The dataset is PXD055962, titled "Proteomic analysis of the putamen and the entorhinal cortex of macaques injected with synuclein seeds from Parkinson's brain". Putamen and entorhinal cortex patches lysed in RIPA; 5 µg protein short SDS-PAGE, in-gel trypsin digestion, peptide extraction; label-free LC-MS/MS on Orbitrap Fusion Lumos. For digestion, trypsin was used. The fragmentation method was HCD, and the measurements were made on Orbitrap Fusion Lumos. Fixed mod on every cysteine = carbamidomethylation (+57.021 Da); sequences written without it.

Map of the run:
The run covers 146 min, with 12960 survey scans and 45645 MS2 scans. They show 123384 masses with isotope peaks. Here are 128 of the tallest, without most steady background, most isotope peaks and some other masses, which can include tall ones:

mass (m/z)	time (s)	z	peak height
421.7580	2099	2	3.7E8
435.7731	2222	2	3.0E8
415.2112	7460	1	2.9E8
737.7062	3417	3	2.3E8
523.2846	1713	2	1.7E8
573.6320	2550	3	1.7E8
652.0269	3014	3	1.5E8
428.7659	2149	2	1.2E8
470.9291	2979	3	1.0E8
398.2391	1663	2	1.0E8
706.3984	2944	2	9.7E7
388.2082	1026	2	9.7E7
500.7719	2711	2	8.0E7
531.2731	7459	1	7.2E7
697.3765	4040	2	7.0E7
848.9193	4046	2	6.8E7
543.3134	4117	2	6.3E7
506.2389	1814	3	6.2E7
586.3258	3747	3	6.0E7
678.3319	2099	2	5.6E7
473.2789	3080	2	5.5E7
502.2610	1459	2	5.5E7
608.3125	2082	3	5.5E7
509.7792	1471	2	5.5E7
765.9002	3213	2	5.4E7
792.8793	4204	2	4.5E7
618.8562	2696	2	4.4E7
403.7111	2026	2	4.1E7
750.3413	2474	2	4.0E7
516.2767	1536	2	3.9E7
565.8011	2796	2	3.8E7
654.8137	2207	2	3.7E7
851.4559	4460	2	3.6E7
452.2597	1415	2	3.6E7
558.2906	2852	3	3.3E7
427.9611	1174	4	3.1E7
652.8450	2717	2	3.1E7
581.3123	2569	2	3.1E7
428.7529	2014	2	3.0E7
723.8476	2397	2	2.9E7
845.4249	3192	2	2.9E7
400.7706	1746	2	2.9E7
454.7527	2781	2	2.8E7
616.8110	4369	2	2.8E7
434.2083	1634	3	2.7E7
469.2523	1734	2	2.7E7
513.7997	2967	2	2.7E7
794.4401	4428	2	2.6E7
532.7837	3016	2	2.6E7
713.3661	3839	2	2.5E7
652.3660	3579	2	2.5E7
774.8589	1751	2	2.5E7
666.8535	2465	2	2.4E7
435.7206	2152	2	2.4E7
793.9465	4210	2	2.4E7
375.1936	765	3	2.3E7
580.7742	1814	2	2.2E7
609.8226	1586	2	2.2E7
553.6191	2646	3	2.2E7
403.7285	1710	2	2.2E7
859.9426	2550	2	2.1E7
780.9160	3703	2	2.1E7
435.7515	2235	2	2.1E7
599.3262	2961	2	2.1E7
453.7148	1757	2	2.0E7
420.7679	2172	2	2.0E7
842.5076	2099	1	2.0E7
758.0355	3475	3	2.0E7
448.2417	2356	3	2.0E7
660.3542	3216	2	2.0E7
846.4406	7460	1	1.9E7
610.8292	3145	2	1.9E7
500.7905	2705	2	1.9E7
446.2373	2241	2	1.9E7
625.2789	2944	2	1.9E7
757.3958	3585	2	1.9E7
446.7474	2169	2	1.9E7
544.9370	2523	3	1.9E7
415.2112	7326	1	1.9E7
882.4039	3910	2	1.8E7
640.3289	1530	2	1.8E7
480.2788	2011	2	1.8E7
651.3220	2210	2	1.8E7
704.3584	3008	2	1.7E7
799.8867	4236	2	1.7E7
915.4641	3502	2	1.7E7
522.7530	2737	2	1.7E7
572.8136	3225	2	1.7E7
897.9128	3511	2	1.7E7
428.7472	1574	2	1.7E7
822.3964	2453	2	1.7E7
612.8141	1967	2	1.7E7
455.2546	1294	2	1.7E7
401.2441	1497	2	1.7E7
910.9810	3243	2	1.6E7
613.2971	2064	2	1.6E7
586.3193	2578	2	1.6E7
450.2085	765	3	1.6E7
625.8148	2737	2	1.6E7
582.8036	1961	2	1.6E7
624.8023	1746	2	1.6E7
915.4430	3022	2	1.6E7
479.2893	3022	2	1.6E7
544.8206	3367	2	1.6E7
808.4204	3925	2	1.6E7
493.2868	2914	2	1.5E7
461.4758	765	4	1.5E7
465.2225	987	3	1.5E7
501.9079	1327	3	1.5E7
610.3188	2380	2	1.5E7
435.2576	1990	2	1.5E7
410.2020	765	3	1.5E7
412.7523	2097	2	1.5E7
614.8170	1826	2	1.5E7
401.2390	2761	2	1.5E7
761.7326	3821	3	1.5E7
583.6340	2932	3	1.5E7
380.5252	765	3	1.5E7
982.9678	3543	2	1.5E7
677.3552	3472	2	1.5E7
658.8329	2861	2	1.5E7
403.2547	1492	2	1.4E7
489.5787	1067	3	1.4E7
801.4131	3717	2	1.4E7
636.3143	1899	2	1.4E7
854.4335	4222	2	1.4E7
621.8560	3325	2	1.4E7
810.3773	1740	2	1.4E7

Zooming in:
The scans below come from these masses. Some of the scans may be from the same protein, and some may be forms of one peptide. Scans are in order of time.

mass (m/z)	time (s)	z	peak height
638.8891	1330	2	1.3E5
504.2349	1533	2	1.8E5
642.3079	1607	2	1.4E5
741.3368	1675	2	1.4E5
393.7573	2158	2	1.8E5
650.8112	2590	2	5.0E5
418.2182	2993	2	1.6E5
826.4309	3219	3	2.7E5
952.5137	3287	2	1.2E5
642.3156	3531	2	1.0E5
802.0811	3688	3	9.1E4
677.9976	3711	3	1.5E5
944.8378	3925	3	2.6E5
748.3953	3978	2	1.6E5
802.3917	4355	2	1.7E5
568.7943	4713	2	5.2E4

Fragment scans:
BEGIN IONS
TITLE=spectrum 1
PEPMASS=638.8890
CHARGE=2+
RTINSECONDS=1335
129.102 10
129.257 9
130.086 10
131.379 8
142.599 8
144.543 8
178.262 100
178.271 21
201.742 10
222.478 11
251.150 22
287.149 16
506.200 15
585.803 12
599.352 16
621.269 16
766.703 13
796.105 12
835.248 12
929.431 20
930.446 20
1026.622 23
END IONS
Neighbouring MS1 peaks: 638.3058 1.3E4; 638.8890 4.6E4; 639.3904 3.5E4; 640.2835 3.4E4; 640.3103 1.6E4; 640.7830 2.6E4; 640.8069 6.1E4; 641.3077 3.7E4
Likeliest peptide: LHSVLKPQVQK
Est. probability: 60%
Other candidates: none in contention
From: Synaptojanin-1 (SYNJ1, A0A2I3MT38, Papio anubis), if the peptide is right
Fragment assignments: [(599.352, "y5"), (1026.622, "y9"), (251.150, "b2"), (129.102, "y1-H2O"), (130.086, "y1-NH3")]

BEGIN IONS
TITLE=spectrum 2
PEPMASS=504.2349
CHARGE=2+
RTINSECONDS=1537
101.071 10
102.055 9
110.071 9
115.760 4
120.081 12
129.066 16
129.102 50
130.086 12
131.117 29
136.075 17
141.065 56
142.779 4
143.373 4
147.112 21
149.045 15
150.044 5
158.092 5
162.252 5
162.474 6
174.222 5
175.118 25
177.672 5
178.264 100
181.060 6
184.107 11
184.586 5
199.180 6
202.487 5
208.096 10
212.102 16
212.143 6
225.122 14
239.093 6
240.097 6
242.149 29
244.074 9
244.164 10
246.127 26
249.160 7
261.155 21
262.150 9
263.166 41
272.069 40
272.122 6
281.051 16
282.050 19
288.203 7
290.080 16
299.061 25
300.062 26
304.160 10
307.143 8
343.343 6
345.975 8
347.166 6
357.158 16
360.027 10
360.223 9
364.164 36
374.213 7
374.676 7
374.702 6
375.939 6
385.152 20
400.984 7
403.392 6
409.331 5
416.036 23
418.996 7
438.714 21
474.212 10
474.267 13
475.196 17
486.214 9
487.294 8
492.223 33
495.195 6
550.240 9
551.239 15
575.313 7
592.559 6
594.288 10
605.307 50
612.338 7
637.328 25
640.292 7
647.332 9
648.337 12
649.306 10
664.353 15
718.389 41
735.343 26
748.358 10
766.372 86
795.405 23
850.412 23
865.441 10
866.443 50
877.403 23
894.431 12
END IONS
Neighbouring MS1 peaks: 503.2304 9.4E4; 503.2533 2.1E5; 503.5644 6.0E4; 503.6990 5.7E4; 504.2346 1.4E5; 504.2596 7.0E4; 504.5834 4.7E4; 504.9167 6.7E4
Likeliest peptide: ECIIQGCK
Est. probability: 99%
Other candidates: none in contention
From: Isoamyl acetate-hydrolyzing esterase 1 homolog (IAH1, A0A096NIV5, Papio anubis)
Fragment assignments: [(147.112, "y1"), (307.143, "y2"), (364.164, "y3"), (492.223, "y4"), (605.307, "y5"), (718.389, "y6"), (290.080, "b2"), (129.102, "y1-H2O"), (130.086, "y1-NH3"), (474.212, "y4-H2O"), (475.196, "y4-NH3"), (272.069, "b2-H2O"), (385.152, "b3-H2O"), (102.055, "a1"), (101.071, "imm Q")]

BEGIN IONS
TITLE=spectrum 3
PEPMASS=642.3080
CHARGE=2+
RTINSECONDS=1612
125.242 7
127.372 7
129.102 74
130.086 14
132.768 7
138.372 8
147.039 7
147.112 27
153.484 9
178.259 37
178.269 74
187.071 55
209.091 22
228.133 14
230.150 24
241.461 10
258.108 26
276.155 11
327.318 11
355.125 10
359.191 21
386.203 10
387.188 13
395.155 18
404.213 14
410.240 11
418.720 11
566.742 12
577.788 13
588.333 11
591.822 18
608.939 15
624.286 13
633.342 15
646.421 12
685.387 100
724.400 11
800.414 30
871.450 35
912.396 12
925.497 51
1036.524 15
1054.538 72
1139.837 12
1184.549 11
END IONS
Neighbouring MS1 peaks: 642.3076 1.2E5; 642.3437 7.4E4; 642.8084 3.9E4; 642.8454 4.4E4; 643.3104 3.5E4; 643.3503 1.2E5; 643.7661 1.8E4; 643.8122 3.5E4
Likeliest peptide: EPGEADPAIQEK
Est. probability: 99%
Other candidates: none in contention
From: Tubulin-specific chaperone D (TBCD, A0A096NTQ7, Papio anubis)
Fragment assignments: [(147.112, "y1"), (276.155, "y2"), (404.213, "y3"), (588.333, "y5"), (685.387, "y6"), (800.414, "y7"), (871.450, "y8"), (577.788, "y11++"), (129.102, "y1-H2O"), (130.086, "y1-NH3"), (386.203, "y3-H2O"), (387.188, "y3-NH3"), (209.091, "b2-H2O"), (395.155, "b4-H2O"), (258.108, "int(GEA)"), (410.240, "int(PAIQ)")]

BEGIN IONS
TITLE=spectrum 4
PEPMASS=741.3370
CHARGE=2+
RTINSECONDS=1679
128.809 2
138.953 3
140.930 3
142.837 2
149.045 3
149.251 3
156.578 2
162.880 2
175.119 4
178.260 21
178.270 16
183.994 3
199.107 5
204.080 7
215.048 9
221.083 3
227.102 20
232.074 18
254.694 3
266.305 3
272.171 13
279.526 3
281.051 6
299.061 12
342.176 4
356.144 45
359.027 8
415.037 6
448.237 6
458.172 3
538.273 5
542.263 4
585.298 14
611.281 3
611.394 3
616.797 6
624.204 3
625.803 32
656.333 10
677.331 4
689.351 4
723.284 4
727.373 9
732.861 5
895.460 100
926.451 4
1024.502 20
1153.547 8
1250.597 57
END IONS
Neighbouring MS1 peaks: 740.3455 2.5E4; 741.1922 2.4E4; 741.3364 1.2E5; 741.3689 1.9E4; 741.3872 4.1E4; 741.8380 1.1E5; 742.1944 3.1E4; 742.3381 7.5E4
Likeliest peptide: ACPEEPAAASPEPR
Est. probability: 99%
Other candidates: none in contention
From: Kelch repeat and BTB domain containing 11 (KBTBD11, A0A2I3MDD5, Papio anubis)
Fragment assignments: [(175.119, "y1"), (272.171, "y2"), (585.298, "y5"), (656.333, "y6"), (727.373, "y7"), (895.460, "y9"), (448.237, "y9++"), (1024.502, "y10"), (1153.547, "y11"), (1250.597, "y12"), (625.803, "y12++"), (232.074, "b2"), (458.172, "b4"), (616.797, "y12-H2O++"), (204.080, "a2"), (199.107, "int(PE-CO)"), (227.102, "int(PE)"), (356.144, "int(PEE)")]

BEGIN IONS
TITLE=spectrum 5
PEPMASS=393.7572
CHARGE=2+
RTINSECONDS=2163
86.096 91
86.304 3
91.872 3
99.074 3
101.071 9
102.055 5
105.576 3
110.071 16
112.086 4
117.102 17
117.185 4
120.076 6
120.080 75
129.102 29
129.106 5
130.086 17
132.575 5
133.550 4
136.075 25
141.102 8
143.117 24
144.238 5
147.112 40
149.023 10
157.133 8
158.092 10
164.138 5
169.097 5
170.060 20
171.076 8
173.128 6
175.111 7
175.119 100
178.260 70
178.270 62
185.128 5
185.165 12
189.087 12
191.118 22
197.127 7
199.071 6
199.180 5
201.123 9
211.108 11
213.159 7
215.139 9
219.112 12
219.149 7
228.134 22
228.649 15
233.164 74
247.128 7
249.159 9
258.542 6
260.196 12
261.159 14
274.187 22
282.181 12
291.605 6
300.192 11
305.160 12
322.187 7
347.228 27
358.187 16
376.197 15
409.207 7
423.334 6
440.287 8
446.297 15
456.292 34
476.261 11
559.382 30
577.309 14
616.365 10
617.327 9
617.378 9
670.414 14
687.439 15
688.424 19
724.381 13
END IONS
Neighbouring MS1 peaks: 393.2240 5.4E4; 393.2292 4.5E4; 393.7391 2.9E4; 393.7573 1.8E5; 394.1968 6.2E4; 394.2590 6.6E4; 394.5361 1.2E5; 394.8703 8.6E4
Likeliest peptide: VQIVSIK
Est. probability: 99%
Other candidates: none in contention
From: G protein subunit alpha 13 (GNA13, A0A096NTW9, Papio anubis)
Fragment assignments: [(147.112, "y1"), (260.196, "y2"), (347.228, "y3"), (446.297, "y4"), (559.382, "y5"), (687.439, "y6"), (228.134, "b2"), (440.287, "b4"), (129.102, "y1-H2O"), (130.086, "y1-NH3"), (215.139, "y4-NH3++"), (670.414, "y6-NH3"), (211.108, "b2-NH3"), (282.181, "int(IVS-H2O)"), (300.192, "int(IVS)"), (86.096, "imm L/I"), (101.071, "imm Q")]

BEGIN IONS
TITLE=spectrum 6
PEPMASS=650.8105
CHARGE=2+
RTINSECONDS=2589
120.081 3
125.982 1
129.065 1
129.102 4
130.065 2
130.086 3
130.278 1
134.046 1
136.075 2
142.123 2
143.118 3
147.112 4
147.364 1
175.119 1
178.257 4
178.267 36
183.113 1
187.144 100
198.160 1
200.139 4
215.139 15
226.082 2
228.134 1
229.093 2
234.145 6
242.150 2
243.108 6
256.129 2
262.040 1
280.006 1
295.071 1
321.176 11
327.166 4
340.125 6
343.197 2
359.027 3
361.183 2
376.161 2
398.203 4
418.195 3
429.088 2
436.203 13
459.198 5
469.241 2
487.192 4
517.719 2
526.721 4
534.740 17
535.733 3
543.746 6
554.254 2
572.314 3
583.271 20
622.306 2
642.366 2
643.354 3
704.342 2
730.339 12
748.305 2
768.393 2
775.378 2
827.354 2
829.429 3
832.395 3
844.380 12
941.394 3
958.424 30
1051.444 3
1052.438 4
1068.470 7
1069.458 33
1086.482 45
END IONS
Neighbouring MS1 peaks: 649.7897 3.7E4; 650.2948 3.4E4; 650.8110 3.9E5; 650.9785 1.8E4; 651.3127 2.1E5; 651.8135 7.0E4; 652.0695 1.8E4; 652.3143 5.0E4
Likeliest peptide: TIQNNFFDSSK
Est. probability: 99%
Other candidates: none in contention
From: Synaptojanin-1 (SYNJ1, A0A2I3MT38, Papio anubis)
Fragment assignments: [(147.112, "y1"), (234.145, "y2"), (321.176, "y3"), (436.203, "y4"), (583.271, "y5"), (730.339, "y6"), (844.380, "y7"), (958.424, "y8"), (1086.482, "y9"), (543.746, "y9++"), (215.139, "b2"), (343.197, "b3"), (129.102, "y1-H2O"), (130.086, "y1-NH3"), (418.195, "y4-H2O"), (827.354, "y7-NH3"), (941.394, "y8-NH3"), (1068.470, "y9-H2O"), (1069.458, "y9-NH3"), (534.740, "y9-H2O++"), (554.254, "b5-NH3"), (187.144, "a2"), (229.093, "int(NN)"), (242.150, "int(IQ)"), (243.108, "int(QN)"), (376.161, "int(NNF)"), (120.081, "imm F")]

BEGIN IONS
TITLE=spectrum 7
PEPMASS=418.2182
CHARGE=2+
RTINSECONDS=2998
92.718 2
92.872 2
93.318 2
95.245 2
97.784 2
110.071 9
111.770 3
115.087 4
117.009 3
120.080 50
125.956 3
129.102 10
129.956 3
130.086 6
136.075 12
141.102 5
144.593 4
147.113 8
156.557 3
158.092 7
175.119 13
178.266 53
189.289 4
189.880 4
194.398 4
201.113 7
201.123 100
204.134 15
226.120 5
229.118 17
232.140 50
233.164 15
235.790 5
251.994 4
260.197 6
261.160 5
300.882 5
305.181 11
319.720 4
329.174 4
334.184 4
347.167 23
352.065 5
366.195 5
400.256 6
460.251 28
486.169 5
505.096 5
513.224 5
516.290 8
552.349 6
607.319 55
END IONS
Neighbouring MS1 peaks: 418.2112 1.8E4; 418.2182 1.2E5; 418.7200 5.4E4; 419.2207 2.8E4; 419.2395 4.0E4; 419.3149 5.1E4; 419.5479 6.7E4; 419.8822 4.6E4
Likeliest peptide: DLFIDGR
Est. probability: 99%
Other candidates: none in contention
From: Neurexin-3 (NRXN3, A0A096NSA8, Papio anubis)
Fragment assignments: [(175.119, "y1"), (232.140, "y2"), (347.167, "y3"), (460.251, "y4"), (607.319, "y5"), (229.118, "b2"), (158.092, "y1-NH3"), (201.123, "a2"), (233.164, "int(LF-CO)"), (261.160, "int(LF)"), (120.080, "imm F")]

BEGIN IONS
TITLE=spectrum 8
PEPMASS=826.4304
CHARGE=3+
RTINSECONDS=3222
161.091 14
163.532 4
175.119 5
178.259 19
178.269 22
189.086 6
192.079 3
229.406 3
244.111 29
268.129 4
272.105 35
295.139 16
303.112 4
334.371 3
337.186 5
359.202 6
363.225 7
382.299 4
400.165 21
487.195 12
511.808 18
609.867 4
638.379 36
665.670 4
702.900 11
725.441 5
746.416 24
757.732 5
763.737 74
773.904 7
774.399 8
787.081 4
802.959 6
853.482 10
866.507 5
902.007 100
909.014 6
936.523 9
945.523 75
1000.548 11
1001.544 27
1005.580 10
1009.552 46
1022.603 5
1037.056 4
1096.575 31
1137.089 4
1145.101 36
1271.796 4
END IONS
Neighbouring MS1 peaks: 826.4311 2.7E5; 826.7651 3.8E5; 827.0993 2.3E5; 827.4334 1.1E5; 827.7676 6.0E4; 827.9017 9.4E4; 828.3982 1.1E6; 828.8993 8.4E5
Likeliest peptide: unassigned

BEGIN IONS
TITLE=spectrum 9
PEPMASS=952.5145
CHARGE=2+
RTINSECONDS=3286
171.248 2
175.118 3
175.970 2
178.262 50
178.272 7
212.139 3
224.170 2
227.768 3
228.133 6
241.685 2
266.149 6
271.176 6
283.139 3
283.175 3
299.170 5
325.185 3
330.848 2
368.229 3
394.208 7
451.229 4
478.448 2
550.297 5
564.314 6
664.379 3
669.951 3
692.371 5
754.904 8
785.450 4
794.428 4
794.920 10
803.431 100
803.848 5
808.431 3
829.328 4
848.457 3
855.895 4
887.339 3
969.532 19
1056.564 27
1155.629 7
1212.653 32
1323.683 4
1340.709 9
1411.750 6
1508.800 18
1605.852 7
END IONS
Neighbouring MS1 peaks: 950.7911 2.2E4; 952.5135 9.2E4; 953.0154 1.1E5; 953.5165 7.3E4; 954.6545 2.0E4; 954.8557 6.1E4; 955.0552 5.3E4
Likeliest peptide: LGGAPPAQGVSPSPSAILER
Est. probability: 99%
Other candidates: none in contention
From: SRC kinase signaling inhibitor 1 (SRCIN1, A0A096P567, Papio anubis)
Fragment assignments: [(175.118, "y1"), (785.450, "y7"), (969.532, "y9"), (1056.564, "y10"), (1155.629, "y11"), (1212.653, "y12"), (1340.709, "y13"), (1411.750, "y14"), (1508.800, "y15"), (754.904, "y15++"), (1605.852, "y16"), (803.431, "y16++"), (228.133, "b3"), (299.170, "b4"), (564.314, "b7"), (692.371, "b8"), (848.457, "b10"), (1323.683, "y13-NH3"), (794.428, "y16-H2O++"), (794.920, "y16-NH3++"), (271.176, "a4"), (664.379, "a8"), (266.149, "int(APP)"), (283.139, "int(GGAP)"), (394.208, "int(PPAQ)"), (451.229, "int(PPAQG)"), (550.297, "int(PPAQGV)")]

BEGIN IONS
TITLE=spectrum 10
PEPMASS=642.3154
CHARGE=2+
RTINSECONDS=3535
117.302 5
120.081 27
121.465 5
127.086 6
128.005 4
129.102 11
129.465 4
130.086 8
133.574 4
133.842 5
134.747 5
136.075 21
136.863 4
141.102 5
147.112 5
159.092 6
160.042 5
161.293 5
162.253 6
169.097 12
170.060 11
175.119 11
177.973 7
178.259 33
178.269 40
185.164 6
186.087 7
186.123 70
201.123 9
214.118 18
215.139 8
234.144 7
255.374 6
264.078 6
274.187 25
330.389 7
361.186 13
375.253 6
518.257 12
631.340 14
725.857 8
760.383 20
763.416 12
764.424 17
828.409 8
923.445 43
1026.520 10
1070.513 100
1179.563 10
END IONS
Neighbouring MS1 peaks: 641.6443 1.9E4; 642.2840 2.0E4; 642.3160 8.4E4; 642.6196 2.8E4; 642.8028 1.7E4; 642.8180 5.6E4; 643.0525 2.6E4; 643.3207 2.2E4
Likeliest peptide: NVFYELEDVR
Est. probability: 99%
Other candidates: none in contention
From: SRC kinase signaling inhibitor 1 (SRCIN1, A0A096P567, Papio anubis)
Fragment assignments: [(175.119, "y1"), (274.187, "y2"), (518.257, "y4"), (631.340, "y5"), (760.383, "y6"), (923.445, "y7"), (1070.513, "y8"), (214.118, "b2"), (361.186, "b3"), (186.123, "a2"), (120.081, "imm F"), (136.075, "imm Y")]

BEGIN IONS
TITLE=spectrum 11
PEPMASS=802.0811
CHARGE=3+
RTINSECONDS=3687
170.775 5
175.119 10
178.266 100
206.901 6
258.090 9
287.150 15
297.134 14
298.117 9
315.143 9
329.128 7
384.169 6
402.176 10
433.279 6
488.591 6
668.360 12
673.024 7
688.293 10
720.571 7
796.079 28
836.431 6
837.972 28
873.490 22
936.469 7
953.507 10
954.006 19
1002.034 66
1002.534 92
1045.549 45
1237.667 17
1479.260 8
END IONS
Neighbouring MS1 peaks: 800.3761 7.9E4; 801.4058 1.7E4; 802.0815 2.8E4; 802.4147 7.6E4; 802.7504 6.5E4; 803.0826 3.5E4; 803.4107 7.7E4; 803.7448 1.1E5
Likeliest peptide: QWSPCAAPLRPPGAPTGLQPFR
Est. probability: 90%
Other candidates: none in contention
From: Kelch repeat and BTB domain containing 11 (KBTBD11, A0A2I3MDD5, Papio anubis)
Fragment assignments: [(175.119, "y1"), (1237.667, "y12"), (837.972, "y16++"), (873.490, "y17++"), (953.507, "y18++"), (1002.034, "y19++"), (668.360, "y19+++"), (1045.549, "y20++"), (315.143, "b2"), (402.176, "b3"), (297.134, "b2-H2O"), (298.117, "b2-NH3"), (384.169, "b3-H2O"), (287.150, "a2"), (796.079, "precursor-H2O+++"), (258.090, "int(PC)"), (329.128, "int(PCA)"), (954.006, "y18++ isotope"), (1002.534, "y19++ isotope")]

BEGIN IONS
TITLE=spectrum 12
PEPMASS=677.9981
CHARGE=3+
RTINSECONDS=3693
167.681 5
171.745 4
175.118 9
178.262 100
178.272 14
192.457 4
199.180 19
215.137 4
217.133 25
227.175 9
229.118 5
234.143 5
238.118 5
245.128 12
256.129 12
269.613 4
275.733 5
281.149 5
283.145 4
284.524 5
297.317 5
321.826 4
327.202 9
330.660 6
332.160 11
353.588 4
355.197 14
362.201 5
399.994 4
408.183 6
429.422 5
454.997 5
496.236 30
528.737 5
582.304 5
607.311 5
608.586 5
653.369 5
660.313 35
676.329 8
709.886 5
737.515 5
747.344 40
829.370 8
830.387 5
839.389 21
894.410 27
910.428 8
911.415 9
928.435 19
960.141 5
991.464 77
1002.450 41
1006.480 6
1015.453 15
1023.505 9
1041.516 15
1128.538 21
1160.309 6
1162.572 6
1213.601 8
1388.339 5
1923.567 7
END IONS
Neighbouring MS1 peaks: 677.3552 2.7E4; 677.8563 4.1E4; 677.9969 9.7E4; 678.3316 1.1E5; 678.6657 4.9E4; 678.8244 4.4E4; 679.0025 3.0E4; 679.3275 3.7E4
Likeliest peptide: QGDKEAELGLPFSPLCDR
Est. probability: 90%
Other candidates: none in contention
From: Phosphodiesterase (PDE1A, A0A2I3N850, Papio anubis)
Fragment assignments: [(175.118, "y1"), (660.313, "y5"), (330.660, "y5++"), (747.344, "y6"), (894.410, "y7"), (991.464, "y8"), (496.236, "y8++"), (928.435, "b9"), (1041.516, "b10"), (910.428, "b9-H2O"), (911.415, "b9-NH3"), (1023.505, "b10-H2O"), (332.160, "int(PFS)")]

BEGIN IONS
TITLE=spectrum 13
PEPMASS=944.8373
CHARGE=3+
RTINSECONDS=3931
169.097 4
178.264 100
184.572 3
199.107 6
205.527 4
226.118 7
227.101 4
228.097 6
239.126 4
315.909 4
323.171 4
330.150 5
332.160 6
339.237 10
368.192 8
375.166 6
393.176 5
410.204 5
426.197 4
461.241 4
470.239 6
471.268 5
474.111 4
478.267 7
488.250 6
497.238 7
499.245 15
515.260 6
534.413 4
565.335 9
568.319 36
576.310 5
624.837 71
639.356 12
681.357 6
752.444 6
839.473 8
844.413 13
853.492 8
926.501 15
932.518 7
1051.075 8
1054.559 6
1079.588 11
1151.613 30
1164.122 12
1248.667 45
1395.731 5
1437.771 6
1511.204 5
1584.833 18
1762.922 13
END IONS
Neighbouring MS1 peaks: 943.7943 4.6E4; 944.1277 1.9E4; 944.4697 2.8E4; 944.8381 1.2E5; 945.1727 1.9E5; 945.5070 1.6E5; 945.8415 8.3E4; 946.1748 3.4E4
Likeliest peptide: GSTFLPEPLKPQAAFPPQSSLAPPAQR
Est. probability: 99%
Other candidates: none in contention
From: Synaptojanin-1 (SYNJ1, A0A2I3MT38, Papio anubis)
Fragment assignments: [(471.268, "y4"), (568.319, "y5"), (639.356, "y6"), (752.444, "y7"), (839.473, "y8"), (926.501, "y9"), (1054.559, "y10"), (1151.613, "y11"), (576.310, "y11++"), (1248.667, "y12"), (624.837, "y12++"), (1395.731, "y13"), (1762.922, "y17"), (1051.075, "y20++"), (1164.122, "y22++"), (393.176, "b4"), (1437.771, "b14"), (1584.833, "b15"), (228.097, "b3-H2O"), (375.166, "b4-H2O"), (488.250, "b5-H2O"), (169.097, "int(AP)"), (199.107, "int(PE-CO)"), (226.118, "int(PQ)"), (227.101, "int(PE)"), (323.171, "int(PPQ)"), (339.237, "int(PLK)"), (368.192, "int(PQAA)"), (410.204, "int(PPQS)"), (470.239, "int(FPPQ)"), (497.238, "int(PPQSS)"), (515.260, "int(PQAAF)"), (565.335, "int(PEPLK)")]

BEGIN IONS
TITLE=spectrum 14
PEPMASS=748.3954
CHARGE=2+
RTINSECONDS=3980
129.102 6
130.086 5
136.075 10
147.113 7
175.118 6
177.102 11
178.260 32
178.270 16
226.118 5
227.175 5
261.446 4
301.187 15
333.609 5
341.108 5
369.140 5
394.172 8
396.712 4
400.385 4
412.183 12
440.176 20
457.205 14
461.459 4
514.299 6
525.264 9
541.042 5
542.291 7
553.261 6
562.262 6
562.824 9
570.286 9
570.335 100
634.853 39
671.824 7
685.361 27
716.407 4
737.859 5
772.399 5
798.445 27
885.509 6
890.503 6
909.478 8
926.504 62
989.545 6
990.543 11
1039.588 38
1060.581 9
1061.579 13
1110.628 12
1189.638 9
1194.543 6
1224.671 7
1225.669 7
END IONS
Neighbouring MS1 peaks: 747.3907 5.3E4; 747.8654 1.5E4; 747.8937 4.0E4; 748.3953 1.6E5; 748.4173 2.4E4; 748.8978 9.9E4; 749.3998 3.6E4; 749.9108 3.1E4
Likeliest peptide: N[Deamidated]GVNALQLDPALNR
Est. probability: 90%
Other candidates: none in contention
From: WD repeat-containing protein 48 (TTC21A, A0A2I3M9R6, Papio anubis)
Fragment assignments: [(175.118, "y1"), (570.335, "y5"), (685.361, "y6"), (798.445, "y7"), (926.504, "y8"), (1039.588, "y9"), (1110.628, "y10"), (1224.671, "y11"), (457.205, "b5"), (570.286, "b6"), (909.478, "y8-NH3"), (369.140, "b4-NH3"), (440.176, "b5-NH3"), (553.261, "b6-NH3"), (542.291, "a6"), (1225.669, "y11 isotope")]

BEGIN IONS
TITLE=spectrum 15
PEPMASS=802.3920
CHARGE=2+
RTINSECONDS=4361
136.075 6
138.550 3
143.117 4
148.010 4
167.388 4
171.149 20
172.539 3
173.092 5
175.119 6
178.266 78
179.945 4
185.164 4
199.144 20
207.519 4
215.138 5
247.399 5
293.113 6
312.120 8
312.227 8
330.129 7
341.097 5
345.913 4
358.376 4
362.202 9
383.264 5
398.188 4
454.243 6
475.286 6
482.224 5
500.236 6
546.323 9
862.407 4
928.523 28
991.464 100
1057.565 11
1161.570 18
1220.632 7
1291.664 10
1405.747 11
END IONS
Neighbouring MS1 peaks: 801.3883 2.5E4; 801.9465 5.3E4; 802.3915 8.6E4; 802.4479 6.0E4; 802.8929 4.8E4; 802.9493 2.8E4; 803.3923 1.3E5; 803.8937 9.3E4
Relative to scan 12, the neutral mass is about 428.20 Da lighter. The peaks in common include scan 12's y1 and y8. Moved by the same mass: that scan's b9 to 500.236 (b5 here).
Likeliest peptide: EAELGLPFSPLCDR
Est. probability: 90%
Other candidates: none in contention
From: Phosphodiesterase (PDE1A, A0A2I3N850, Papio anubis)
Fragment assignments: [(175.119, "y1"), (991.464, "y8"), (1161.570, "y10"), (330.129, "b3"), (500.236, "b5"), (312.120, "b3-H2O"), (482.224, "b5-H2O"), (173.092, "a2")]

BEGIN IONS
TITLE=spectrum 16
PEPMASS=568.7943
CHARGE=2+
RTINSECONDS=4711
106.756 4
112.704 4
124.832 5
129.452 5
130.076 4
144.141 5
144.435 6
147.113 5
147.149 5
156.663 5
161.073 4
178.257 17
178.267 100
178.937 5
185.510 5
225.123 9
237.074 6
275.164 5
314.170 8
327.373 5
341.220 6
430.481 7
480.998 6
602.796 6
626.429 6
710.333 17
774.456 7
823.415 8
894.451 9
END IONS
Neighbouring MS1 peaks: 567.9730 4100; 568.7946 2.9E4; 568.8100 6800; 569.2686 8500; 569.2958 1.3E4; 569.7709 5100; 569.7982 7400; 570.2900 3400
Likeliest peptide: EIAVFEVDSK
Est. probability: 90%
Other candidates: none in contention
From: Zinc finger protein 143 (ZNF143, A0A2I3M4E9, Papio anubis)
Fragment assignments: [(147.113, "y1"), (823.415, "y7"), (894.451, "y8"), (314.170, "b3"), (225.123, "b2-H2O")]

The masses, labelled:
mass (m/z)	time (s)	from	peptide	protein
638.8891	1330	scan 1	LHSVLKPQVQK (uncertain)	SYNJ1, if the peptide is right
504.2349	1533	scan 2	ECIIQGCK	IAH1
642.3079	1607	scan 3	EPGEADPAIQEK	TBCD
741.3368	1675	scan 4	ACPEEPAAASPEPR	KBTBD11
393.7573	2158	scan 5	VQIVSIK	GNA13
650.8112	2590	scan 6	TIQNNFFDSSK	SYNJ1
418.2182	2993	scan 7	DLFIDGR	NRXN3
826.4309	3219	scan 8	unknown	-
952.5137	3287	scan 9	LGGAPPAQGVSPSPSAILER	SRCIN1
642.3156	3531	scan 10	NVFYELEDVR	SRCIN1
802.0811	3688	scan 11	QWSPCAAPLRPPGAPTGLQPFR	KBTBD11
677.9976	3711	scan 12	QGDKEAELGLPFSPLCDR	PDE1A
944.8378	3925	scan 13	GSTFLPEPLKPQAAFPPQSSLAPPAQR	SYNJ1
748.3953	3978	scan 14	N[Deamidated]GVNALQLDPALNR	TTC21A
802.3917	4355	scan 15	EAELGLPFSPLCDR	PDE1A
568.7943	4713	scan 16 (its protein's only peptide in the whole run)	EIAVFEVDSK	ZNF143 (rests on one peptide)

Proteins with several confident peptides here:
- Scans 4 and 11: 2 peptides of Kelch repeat and BTB domain containing 11 (KBTBD11, A0A2I3MDD5, Papio anubis). These scans cover residues 98-111 and 533-554 of its 623 residues.
- Scans 6 and 13: 2 peptides of Synaptojanin-1 (SYNJ1, A0A2I3MT38, Papio anubis). These scans cover residues 540-550 and 1311-1337 of its 1389 residues. Scan 1 may belong here too.
- Scans 9 and 10: 2 peptides of SRC kinase signaling inhibitor 1 (SRCIN1, A0A096P567, Papio anubis). These scans cover residues 272-281 and 386-405 of its 1218 residues.
- Scans 12 and 15: 2 peptides of Phosphodiesterase (PDE1A, A0A2I3N850, Papio anubis). These scans cover residues 391-408 of its 545 residues.